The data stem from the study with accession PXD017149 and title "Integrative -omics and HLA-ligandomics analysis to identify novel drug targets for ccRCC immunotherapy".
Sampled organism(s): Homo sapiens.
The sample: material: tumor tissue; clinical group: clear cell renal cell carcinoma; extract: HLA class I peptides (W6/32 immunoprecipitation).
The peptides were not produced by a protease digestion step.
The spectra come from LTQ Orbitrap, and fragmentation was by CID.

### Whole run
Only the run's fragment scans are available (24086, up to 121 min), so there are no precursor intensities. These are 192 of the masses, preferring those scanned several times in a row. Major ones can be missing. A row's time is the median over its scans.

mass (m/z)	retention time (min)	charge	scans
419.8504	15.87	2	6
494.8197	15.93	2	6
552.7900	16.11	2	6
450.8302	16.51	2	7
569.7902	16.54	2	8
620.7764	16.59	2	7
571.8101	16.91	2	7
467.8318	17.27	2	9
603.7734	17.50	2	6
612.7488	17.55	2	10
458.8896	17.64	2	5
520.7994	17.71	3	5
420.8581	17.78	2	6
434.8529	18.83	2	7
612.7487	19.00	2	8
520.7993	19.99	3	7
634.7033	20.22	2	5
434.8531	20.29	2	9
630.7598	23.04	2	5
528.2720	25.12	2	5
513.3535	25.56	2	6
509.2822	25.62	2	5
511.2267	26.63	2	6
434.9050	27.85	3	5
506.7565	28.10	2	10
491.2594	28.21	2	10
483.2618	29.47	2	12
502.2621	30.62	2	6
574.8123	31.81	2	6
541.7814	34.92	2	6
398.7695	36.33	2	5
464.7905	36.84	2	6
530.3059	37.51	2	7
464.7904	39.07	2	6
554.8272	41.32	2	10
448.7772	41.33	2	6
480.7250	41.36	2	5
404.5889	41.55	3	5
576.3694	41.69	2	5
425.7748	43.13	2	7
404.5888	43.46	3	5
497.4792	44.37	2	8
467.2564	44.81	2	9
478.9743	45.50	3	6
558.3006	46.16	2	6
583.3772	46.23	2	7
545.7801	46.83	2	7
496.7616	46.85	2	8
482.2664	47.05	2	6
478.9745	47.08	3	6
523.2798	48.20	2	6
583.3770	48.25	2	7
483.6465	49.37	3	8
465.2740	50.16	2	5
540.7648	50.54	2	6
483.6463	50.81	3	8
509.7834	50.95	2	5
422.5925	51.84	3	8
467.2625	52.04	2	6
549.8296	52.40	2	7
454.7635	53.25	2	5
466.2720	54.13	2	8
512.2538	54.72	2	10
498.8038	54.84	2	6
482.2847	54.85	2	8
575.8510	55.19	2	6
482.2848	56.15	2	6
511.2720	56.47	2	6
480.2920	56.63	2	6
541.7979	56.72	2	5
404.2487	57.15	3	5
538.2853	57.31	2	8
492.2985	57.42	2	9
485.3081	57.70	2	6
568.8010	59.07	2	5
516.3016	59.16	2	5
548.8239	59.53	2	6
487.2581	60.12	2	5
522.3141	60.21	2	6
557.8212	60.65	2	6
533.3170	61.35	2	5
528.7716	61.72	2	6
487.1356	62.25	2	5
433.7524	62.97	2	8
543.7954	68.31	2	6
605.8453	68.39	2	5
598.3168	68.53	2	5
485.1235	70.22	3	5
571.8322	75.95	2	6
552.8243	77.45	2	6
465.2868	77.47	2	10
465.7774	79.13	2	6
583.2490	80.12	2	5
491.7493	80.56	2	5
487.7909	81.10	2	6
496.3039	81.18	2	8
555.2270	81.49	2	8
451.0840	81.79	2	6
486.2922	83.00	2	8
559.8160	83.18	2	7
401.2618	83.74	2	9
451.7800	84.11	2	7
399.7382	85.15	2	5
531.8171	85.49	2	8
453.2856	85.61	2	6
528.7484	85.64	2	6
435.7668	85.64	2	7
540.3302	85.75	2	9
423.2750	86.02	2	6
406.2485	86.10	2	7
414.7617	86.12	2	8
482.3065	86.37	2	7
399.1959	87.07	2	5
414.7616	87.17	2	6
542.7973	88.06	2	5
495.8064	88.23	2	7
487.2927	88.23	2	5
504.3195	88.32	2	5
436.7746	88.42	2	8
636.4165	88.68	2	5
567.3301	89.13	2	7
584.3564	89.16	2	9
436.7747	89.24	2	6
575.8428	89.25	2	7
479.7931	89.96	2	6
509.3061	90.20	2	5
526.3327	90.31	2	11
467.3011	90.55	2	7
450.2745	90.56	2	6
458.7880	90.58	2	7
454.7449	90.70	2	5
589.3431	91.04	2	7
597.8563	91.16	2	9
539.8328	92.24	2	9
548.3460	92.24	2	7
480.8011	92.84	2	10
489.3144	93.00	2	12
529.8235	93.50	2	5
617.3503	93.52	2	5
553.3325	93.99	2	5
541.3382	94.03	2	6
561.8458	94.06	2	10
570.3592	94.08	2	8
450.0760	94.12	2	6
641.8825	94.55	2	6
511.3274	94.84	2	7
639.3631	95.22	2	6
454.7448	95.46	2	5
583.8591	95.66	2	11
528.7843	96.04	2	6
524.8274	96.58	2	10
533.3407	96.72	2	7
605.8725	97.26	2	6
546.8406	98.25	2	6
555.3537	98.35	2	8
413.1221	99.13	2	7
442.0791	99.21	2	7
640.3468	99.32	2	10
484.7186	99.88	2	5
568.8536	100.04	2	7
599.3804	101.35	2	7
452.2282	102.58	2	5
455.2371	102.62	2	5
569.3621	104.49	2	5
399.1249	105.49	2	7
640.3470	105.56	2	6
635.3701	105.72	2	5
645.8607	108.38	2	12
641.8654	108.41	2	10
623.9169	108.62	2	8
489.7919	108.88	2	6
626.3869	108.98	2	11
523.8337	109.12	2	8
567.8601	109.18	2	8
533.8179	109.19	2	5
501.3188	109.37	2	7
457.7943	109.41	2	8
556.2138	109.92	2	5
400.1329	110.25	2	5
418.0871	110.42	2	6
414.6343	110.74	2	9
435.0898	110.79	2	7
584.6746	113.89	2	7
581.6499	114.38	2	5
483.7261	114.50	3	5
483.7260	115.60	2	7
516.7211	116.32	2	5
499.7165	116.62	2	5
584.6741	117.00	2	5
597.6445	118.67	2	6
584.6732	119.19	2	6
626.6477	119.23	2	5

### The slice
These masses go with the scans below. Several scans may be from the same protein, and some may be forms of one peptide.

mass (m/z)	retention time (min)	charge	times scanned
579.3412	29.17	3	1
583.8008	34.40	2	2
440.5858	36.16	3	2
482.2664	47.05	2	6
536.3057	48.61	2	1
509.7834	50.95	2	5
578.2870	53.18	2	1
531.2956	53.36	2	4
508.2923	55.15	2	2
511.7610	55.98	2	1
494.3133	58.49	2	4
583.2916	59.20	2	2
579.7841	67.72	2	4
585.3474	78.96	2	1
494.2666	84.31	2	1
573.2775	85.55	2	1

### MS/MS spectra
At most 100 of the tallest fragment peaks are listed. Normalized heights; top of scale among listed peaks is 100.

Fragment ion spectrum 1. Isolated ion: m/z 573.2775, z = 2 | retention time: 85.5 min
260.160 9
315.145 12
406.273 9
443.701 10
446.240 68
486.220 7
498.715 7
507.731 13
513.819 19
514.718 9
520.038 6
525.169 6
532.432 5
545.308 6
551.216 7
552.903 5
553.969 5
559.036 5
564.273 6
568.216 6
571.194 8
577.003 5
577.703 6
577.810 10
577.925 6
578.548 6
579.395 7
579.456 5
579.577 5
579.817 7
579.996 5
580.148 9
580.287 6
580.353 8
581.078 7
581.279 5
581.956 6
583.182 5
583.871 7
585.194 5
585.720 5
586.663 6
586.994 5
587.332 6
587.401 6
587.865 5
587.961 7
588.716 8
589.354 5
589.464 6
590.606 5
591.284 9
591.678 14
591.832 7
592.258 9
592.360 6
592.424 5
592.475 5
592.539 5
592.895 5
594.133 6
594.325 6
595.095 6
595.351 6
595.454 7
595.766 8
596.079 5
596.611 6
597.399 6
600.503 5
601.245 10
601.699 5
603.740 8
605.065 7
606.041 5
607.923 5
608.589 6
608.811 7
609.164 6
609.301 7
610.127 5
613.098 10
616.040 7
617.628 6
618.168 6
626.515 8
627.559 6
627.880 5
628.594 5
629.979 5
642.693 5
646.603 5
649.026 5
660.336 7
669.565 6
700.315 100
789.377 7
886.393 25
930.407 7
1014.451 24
Leading candidate: NEIEDVWQL
Confidence: 0.99
Protein: NFX1-type zinc finger-containing protein 1 (ZNFX1, Q9P2E3)
Ions assigned:
260.160	y2
446.240	y3
486.220	b4
545.308	y4
564.273	parent-H2O++
601.245	b5
660.336	y5
700.315	b6
789.377	y6
886.393	b7
1014.451	b8

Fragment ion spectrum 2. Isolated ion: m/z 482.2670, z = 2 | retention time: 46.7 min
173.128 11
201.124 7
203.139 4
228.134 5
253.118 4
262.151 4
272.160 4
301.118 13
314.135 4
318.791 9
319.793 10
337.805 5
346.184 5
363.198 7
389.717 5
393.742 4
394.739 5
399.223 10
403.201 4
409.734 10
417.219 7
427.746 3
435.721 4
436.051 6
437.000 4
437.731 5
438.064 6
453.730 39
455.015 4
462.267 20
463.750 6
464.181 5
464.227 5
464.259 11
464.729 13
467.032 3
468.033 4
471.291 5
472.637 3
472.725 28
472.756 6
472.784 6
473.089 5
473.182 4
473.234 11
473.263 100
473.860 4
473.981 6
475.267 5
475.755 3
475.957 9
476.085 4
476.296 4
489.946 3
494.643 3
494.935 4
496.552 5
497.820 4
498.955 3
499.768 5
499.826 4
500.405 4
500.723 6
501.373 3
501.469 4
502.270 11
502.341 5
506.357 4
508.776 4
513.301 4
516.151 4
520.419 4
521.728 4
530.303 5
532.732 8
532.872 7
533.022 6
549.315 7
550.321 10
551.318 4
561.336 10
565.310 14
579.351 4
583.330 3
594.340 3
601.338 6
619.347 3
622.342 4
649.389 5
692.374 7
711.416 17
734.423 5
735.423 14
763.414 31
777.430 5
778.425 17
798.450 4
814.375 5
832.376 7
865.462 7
Leading candidate: SIAMVVTSR
Confidence: 0.99
Protein: Gametogenetin-binding protein 2 (GGNBP2, Q9H3C7)
Ions assigned:
173.128	a2
201.124	b2
262.151	y2
272.160	b3
363.198	y3
403.201	b4
462.267	y4
473.263	parent-H2O++
502.270	b5
561.336	y5
583.330	b6-H2O
601.338	b6
692.374	y6
763.414	y7

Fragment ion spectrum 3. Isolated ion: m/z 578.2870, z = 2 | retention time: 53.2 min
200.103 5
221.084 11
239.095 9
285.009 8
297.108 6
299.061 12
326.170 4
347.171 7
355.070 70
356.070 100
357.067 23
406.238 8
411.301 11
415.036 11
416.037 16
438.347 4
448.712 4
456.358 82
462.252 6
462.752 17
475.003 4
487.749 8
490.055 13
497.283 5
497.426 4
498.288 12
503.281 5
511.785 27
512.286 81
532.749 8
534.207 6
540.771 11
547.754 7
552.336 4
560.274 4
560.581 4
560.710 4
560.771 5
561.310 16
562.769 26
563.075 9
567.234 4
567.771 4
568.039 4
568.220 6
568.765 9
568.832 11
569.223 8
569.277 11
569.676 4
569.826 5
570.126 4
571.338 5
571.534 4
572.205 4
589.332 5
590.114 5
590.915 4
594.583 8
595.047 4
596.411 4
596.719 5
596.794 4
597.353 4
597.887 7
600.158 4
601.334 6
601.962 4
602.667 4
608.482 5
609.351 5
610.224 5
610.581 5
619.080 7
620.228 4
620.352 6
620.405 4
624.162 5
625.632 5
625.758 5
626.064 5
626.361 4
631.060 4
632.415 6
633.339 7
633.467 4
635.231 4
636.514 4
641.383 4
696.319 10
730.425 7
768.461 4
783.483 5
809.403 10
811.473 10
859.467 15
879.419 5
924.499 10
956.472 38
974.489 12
Leading candidate: AQFLKAAEDY
Confidence: 0.90
Protein: Transgelin (TAGLN, Q01995)
Ions assigned:
200.103	b2
297.108	y2
347.171	b3
487.749	b9++
568.220	y5
569.277	parent-H2O++
696.319	y6
730.425	b7
809.403	y7
859.467	b8
956.472	y8
974.489	b9

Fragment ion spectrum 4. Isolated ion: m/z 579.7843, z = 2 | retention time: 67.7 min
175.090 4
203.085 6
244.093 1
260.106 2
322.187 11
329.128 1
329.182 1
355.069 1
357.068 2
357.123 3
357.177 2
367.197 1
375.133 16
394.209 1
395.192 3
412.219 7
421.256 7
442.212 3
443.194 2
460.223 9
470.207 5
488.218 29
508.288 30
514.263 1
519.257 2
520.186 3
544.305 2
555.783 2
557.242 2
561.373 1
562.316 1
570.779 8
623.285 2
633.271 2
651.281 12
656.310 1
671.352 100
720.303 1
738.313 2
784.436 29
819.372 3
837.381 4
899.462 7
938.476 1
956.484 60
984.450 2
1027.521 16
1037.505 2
Leading candidate: MAGDIYSVFR
Confidence: 0.99
Protein: Perilipin-2 (PLIN2, Q99541)
Ions assigned:
175.090	a2
203.085	b2
244.093	AGD internal
260.106	b3
322.187	y2
357.123	b4-H2O
357.177	AGDI internal
375.133	b4
421.256	y3
460.223	a5
470.207	b5-H2O
488.218	b5
508.288	y4
514.263	y9++
570.779	parent-H2O++
623.285	a6
633.271	b6-H2O
651.281	b6
671.352	y5
720.303	b7-H2O
738.313	b7
784.436	y6
819.372	b8-H2O
837.381	b8
899.462	y7
938.476	y8-H2O
956.484	y8
984.450	b9
1027.521	y9

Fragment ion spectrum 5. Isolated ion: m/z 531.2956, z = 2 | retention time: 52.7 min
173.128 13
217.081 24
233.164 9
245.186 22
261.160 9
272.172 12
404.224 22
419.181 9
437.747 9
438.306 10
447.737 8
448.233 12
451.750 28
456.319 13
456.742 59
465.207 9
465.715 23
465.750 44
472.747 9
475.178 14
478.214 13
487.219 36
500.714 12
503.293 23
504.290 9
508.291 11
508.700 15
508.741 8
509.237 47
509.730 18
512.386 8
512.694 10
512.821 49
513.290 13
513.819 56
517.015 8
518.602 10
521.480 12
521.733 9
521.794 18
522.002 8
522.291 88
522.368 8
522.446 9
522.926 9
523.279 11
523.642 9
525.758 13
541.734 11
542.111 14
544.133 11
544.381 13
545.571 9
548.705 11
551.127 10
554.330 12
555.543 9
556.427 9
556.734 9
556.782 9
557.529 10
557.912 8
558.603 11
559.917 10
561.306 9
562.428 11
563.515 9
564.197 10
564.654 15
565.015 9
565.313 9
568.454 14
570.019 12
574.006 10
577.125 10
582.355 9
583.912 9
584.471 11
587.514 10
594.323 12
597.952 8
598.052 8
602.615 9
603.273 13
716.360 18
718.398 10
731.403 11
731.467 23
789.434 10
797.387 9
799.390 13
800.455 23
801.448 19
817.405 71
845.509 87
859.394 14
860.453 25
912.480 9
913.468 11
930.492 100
Leading candidate: SENGSKLTIL
Confidence: 0.99
Protein: Myosin light chain kinase, smooth muscle (MYLK, Q15746)
Ions assigned:
217.081	b2
245.186	y2
456.319	KLTI internal
456.742	b9-H2O++
465.750	b9++
475.178	b5
522.291	parent-H2O++
603.273	b6
716.360	b7
731.467	y7
799.390	b8-H2O
817.405	b8
845.509	y8
912.480	b9-H2O
913.468	b9-NH3
930.492	b9

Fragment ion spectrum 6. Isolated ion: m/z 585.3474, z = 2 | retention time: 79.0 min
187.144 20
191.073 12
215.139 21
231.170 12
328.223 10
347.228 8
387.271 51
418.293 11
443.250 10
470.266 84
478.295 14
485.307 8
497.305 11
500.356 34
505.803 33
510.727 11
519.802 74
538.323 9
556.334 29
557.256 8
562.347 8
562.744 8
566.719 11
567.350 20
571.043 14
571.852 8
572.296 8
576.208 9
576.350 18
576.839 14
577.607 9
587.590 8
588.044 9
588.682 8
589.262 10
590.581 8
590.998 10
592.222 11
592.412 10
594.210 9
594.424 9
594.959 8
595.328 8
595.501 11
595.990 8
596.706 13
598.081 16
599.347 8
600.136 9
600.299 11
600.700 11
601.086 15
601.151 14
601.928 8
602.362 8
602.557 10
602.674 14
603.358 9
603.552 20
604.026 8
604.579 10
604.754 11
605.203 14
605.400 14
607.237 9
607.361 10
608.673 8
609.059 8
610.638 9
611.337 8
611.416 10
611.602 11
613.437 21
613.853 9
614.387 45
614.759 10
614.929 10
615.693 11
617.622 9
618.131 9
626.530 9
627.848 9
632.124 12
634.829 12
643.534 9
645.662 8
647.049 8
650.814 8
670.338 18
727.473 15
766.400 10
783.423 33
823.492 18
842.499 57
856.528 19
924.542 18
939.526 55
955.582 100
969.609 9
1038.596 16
Leading candidate: AEINEIIRVL
Confidence: 0.99
Protein: Vinculin (VCL, P18206)
Ions assigned:
231.170	y2
387.271	y3
470.266	b8++
485.307	y8++
500.356	y4
519.802	b9++
557.256	b5
576.839	parent-NH3++
613.437	y5
670.338	b6
766.400	b7-NH3
783.423	b7
856.528	y7
939.526	b8
969.609	y8
1038.596	b9
Apparently also in the isolation window: TLIDLPGITKV, 2+, precursor 585.36. Ions: b2 215.139, b3 328.223, y3 347.228, b4 443.250, b5 556.334, y6 614.387, y7 727.473, b8 823.492, y8 842.499, b9 924.542, y9 955.582

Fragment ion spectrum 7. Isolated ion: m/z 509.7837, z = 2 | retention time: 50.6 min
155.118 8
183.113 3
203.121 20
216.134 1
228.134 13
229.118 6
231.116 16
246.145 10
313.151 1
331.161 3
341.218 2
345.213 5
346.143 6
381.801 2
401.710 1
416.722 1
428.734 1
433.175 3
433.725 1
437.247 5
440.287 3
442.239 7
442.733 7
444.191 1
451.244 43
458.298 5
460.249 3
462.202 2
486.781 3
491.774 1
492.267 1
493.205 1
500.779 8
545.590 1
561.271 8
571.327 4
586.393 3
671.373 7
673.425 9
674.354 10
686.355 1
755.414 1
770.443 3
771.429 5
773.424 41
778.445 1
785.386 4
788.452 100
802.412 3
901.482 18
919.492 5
Leading candidate: VMDSKIVQV
Confidence: 0.99
Protein: Importin subunit alpha-5 (KPNA1, P52294) (or a close relative)
Ions assigned:
203.121	a2
216.134	SK internal
228.134	y2-H2O
229.118	y2-NH3
231.116	b2
246.145	y2
313.151	DSK-H2O internal
331.161	DSK internal
341.218	IVQ internal
345.213	y3
346.143	b3
433.175	b4
440.287	y4-H2O
442.239	b8-H2O++
442.733	b8-NH3++
451.244	b8++
458.298	y4
460.249	y8++
462.202	MDSK internal
500.779	parent-H2O++
561.271	b5
586.393	y5
673.425	y6
674.354	b6
755.414	b7-H2O
770.443	y7-H2O
771.429	y7-NH3
773.424	b7
788.452	y7
901.482	b8
919.492	y8

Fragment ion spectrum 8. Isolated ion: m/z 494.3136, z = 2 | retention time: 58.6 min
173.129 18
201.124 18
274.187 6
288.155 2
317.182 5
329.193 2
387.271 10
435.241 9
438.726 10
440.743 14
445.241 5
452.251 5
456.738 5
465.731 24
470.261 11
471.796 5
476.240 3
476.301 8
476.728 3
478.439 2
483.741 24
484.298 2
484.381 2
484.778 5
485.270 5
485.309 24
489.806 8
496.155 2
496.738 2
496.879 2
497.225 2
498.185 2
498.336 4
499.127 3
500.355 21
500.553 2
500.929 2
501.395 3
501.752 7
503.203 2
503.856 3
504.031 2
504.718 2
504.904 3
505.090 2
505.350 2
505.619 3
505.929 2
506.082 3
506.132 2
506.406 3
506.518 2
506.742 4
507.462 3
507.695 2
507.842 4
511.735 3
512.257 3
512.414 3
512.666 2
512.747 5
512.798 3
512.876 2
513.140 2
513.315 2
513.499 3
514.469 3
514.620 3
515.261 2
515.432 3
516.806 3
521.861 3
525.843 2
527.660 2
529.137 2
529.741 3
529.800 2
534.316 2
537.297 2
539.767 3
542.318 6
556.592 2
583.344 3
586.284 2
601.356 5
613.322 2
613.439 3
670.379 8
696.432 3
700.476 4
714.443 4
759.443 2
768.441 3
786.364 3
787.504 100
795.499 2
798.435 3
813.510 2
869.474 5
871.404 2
Leading candidate: TVSSLIIVR
Confidence: 0.99
Protein: Transmembrane protein 131 (TMEM131, Q92545)
Ions assigned:
173.129	a2
201.124	b2
274.187	y2
288.155	b3
387.271	y3
470.261	b5-H2O
485.309	parent-H2O++
500.355	y4
583.344	b6-H2O
601.356	b6
613.439	y5
696.432	b7-H2O
700.476	y6
714.443	b7
787.504	y7
795.499	b8-H2O
813.510	b8

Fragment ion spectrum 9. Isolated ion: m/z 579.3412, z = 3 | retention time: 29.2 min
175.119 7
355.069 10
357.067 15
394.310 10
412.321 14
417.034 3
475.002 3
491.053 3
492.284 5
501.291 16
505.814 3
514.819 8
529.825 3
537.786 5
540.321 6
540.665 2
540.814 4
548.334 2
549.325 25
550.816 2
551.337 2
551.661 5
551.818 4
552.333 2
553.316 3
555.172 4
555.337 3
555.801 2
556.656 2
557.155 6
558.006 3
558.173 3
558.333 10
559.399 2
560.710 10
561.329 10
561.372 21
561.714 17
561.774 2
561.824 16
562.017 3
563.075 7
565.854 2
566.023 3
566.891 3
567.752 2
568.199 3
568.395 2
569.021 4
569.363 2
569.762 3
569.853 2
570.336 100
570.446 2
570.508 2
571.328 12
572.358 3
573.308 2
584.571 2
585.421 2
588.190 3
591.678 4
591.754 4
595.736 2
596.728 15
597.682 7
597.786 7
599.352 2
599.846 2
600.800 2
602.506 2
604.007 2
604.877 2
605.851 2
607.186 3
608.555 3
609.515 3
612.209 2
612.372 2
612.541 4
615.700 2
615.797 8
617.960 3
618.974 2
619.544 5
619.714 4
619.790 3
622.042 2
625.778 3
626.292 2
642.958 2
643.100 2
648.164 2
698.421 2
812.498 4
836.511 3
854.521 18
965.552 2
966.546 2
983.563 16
Leading candidate: RLPPYRYRFRRR
Confidence: 0.25
Protein: Voltage-dependent calcium channel gamma-3 subunit (CACNG3, O60359), if the peptide is right
Ions assigned:
175.119	y1
551.818	b8++
555.337	y7++

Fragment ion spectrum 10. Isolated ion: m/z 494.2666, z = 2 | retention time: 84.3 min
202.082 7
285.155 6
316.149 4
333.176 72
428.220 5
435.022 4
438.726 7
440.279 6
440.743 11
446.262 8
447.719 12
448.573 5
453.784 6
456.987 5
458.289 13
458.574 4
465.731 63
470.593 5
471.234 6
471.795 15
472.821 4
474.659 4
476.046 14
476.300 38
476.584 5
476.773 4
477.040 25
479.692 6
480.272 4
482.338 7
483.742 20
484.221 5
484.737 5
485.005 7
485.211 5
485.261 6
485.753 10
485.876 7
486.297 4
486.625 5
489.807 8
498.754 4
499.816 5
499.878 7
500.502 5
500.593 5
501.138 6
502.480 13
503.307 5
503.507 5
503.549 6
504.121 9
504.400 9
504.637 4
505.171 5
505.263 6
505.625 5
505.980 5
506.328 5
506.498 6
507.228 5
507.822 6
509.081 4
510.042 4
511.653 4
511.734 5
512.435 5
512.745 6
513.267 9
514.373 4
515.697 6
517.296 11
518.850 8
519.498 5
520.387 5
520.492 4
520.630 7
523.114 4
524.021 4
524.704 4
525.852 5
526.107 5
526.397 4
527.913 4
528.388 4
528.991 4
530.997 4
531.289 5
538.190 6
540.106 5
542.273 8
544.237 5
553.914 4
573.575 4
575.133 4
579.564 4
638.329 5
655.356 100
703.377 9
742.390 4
Leading candidate: NAVWALSNL
Confidence: 0.99
Protein: Importin subunit alpha-5 (KPNA1, P52294) (or a close relative)
Ions assigned:
285.155	b3
316.149	y3-NH3
333.176	y3
446.262	y4
471.234	b4
485.261	parent-H2O++
485.753	parent-NH3++
517.296	y5
542.273	b5
638.329	b6-NH3
655.356	b6
703.377	y6
742.390	b7

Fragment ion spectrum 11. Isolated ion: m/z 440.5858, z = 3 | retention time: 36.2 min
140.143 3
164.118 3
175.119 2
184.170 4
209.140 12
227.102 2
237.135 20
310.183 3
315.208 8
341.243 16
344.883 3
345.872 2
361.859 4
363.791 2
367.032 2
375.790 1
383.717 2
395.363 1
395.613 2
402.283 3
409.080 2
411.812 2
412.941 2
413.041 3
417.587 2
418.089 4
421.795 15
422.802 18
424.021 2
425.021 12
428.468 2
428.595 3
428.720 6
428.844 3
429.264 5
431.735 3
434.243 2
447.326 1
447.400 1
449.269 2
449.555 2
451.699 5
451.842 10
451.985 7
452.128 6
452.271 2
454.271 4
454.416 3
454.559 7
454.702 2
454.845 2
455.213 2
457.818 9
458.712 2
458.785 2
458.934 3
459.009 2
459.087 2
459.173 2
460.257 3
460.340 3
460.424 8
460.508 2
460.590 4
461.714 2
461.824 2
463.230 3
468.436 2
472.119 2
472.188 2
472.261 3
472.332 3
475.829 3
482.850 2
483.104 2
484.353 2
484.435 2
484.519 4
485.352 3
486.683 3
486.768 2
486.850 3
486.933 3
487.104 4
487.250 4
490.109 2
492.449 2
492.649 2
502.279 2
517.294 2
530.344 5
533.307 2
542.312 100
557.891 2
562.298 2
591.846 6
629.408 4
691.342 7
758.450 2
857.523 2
Leading candidate: HVPEVEVQVKR
Confidence: 0.99
Protein: SNRPN upstream reading frame protein (SNURF, Q9Y675)
Ions assigned:
175.119	y1
209.140	a2
237.135	b2
315.208	y5++
402.283	y3
429.264	y7++
455.213	PEVE internal
463.230	b4
530.344	y4
533.307	y9-H2O++
542.312	y9++
562.298	b5
591.846	y10++
629.408	y5
691.342	b6
758.450	y6
857.523	y7

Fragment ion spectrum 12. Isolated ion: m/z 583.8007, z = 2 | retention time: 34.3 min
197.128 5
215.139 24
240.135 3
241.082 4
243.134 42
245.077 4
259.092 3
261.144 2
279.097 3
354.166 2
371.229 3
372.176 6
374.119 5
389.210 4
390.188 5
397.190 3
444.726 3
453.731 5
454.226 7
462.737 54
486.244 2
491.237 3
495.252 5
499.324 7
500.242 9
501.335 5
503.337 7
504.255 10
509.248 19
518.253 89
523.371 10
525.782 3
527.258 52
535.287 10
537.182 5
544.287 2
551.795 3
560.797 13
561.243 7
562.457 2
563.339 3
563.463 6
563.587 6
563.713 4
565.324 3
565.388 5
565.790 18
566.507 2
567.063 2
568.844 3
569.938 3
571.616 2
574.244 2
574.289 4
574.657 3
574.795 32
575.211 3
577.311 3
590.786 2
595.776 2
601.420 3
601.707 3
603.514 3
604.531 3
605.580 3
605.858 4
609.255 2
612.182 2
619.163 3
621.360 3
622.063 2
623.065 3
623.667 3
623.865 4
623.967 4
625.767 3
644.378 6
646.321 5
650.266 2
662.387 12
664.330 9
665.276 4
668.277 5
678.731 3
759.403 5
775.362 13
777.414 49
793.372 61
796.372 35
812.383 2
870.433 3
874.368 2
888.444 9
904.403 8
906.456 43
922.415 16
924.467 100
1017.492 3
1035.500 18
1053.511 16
Leading candidate: IEKKYDEEL
Confidence: 0.99
Protein: Transgelin (TAGLN, Q01995)
Ions assigned:
215.139	a2
241.082	EE-H2O internal
243.134	b2
245.077	DE internal
259.092	EE internal
261.144	y2
279.097	YD internal
371.229	b3
372.176	y3-H2O
374.119	DEE internal
389.210	b6++
390.188	y3
444.726	b7-H2O++
453.731	b7++
454.226	y7-NH3++
462.737	y7++
499.324	b4
509.248	b8-H2O++
518.253	b8++
527.258	y8++
535.287	KKYD internal
537.182	YDEE internal
574.795	parent-H2O++
644.378	b5-H2O
650.266	y5-H2O
662.387	b5
668.277	y5
759.403	b6-H2O
777.414	b6
796.372	y6
888.444	b7-H2O
906.456	b7
924.467	y7
1017.492	b8-H2O
1035.500	b8
1053.511	y8

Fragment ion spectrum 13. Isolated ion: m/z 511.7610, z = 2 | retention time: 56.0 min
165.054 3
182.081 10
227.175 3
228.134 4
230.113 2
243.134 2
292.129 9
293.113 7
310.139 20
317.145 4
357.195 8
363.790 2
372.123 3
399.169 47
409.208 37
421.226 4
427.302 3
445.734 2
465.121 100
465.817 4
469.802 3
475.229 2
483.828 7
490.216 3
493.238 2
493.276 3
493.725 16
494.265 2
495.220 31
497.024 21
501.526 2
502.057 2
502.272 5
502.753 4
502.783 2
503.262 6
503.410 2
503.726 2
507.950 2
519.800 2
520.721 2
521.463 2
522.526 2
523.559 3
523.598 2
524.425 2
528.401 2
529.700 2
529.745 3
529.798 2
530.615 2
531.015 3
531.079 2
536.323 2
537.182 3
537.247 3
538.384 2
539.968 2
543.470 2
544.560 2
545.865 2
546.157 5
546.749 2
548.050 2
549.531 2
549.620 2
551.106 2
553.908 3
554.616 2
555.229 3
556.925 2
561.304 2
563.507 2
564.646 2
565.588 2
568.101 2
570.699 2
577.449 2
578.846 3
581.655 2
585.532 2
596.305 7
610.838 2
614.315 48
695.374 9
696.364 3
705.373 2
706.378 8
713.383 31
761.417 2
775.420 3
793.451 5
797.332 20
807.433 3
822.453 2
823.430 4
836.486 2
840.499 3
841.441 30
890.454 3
Leading candidate: TQSPSLVQY
Confidence: 0.99
Protein: Ubiquitin-associated protein 2-like (UBAP2L, Q14157)
Ions assigned:
182.081	y1
230.113	b2
292.129	y2-H2O
293.113	y2-NH3
310.139	y2
317.145	b3
409.208	y3
502.753	parent-H2O++
596.305	b6-H2O
614.315	b6
695.374	b7-H2O
706.378	y6
713.383	b7
823.430	b8-H2O
841.441	b8

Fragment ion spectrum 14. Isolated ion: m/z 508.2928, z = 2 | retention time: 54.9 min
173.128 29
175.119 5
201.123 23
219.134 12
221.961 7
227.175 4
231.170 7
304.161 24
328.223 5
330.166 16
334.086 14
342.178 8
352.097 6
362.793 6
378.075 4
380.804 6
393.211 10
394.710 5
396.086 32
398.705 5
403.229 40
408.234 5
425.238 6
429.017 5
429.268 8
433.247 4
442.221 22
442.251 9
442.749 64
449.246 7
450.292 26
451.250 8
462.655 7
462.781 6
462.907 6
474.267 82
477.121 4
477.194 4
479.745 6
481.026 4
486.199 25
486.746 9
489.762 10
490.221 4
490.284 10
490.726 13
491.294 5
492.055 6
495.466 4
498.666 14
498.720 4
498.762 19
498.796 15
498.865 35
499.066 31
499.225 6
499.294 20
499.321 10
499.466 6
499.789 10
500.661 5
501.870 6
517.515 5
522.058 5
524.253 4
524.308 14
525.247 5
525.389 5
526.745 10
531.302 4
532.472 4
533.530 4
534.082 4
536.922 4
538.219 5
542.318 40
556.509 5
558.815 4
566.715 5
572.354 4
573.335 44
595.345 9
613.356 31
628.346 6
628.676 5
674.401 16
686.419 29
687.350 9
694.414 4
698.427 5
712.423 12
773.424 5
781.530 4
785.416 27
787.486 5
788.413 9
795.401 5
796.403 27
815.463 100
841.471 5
Leading candidate: SIELVAVER
Confidence: 0.99
Protein: Transmembrane protein 131 (TMEM131, Q92545)
Ions assigned:
173.128	a2
175.119	y1
201.123	b2
304.161	y2
330.166	b3
403.229	y3
408.234	y7++
425.238	b4-H2O
474.267	y4
524.308	b5-H2O
542.318	b5
573.335	y5
595.345	b6-H2O
613.356	b6
686.419	y6
694.414	b7-H2O
712.423	b7
815.463	y7
841.471	b8

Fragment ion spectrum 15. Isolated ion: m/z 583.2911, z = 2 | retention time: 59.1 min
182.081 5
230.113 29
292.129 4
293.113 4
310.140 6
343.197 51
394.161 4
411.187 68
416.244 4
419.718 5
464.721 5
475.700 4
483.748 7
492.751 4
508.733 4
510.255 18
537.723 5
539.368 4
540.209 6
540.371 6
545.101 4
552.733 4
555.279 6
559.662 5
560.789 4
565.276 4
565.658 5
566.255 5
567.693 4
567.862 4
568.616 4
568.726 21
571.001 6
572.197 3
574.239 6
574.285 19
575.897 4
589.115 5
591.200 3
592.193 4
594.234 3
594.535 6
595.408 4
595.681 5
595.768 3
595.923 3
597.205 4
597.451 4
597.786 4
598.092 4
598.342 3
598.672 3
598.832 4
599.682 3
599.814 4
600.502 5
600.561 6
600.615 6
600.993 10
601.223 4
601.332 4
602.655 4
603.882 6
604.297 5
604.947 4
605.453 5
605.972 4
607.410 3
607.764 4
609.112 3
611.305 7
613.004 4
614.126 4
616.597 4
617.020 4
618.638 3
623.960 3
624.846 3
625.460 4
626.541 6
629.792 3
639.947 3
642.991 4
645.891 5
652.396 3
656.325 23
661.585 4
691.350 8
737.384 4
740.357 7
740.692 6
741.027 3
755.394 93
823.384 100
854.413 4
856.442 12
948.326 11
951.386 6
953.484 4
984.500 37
Leading candidate: TQIPDTVTQY
Confidence: 0.99
Protein: Amino acid transporter heavy chain SLC3A1 (SLC3A1, Q07837)
Ions assigned:
182.081	y1
230.113	b2
292.129	y2-H2O
293.113	y2-NH3
310.140	y2
343.197	b3
394.161	y3-NH3
411.187	y3
510.255	y4
555.279	b5
574.285	parent-H2O++
611.305	y5
656.325	b6
737.384	b7-H2O
755.394	b7
823.384	y7
856.442	b8
984.500	b9

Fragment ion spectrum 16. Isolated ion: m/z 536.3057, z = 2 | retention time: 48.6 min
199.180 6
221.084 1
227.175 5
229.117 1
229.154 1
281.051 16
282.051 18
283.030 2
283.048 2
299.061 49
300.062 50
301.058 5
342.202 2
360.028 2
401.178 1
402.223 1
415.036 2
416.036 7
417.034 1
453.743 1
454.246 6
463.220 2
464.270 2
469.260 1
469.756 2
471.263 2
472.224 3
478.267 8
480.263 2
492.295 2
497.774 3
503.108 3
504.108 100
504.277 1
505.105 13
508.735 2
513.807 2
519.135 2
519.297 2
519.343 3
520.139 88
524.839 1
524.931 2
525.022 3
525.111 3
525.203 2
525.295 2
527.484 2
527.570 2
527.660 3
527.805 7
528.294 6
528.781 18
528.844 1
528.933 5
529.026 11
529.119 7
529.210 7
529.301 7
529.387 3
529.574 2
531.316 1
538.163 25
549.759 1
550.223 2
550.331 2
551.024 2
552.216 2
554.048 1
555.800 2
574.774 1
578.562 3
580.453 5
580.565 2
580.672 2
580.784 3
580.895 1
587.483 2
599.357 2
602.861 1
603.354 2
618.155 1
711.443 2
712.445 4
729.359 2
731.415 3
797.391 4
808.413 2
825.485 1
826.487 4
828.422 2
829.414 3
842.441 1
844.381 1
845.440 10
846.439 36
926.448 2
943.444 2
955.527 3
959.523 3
Leading candidate: ILDQKINEV
Confidence: 0.45
Protein: Ornithine decarboxylase (ODC1, P11926), if the peptide is right
Ions assigned:
199.180	a2
227.175	b2
229.117	y2-H2O
342.202	b3
469.260	b8-NH3++
711.443	b6
825.485	b7
828.422	y7-NH3
845.440	y7

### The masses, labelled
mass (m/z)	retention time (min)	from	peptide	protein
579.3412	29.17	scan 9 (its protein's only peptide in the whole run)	RLPPYRYRFRRR (only a guess)	CACNG3, if the peptide is right (rests on one peptide)
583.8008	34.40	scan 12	IEKKYDEEL	TAGLN
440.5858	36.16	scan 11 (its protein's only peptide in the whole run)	HVPEVEVQVKR	SNURF (rests on one peptide)
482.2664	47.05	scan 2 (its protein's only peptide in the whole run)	SIAMVVTSR	GGNBP2 (rests on one peptide)
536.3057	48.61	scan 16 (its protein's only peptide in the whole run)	ILDQKINEV (only a guess)	ODC1, if the peptide is right (rests on one peptide)
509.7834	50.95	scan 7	VMDSKIVQV	KPNA1 (or a close relative)
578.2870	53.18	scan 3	AQFLKAAEDY	TAGLN
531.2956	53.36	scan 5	SENGSKLTIL	MYLK
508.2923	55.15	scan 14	SIELVAVER	TMEM131
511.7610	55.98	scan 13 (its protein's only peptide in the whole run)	TQSPSLVQY	UBAP2L (rests on one peptide)
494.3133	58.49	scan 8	TVSSLIIVR	TMEM131
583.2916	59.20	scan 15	TQIPDTVTQY	SLC3A1
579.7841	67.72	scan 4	MAGDIYSVFR	PLIN2
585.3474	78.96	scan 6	AEINEIIRVL	VCL
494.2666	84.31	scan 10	NAVWALSNL	KPNA1 (or a close relative)
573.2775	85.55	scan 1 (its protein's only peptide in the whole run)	NEIEDVWQL	ZNFX1 (rests on one peptide)

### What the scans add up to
- Scans 3 and 12: 2 peptides of Transgelin (TAGLN, Q01995). These scans cover residues 18-26 and 95-104 of its 201 residues.
- Scans 7 and 10: 2 peptides of Importin subunit alpha-5 (KPNA1, P52294). These scans cover residues 231-239 and 434-442 of its 538 residues. Each could also come from a close relative.
- Scans 8 and 14: 2 peptides of Transmembrane protein 131 (TMEM131, Q92545). These scans cover residues 590-598 and 949-957 of its 1883 residues.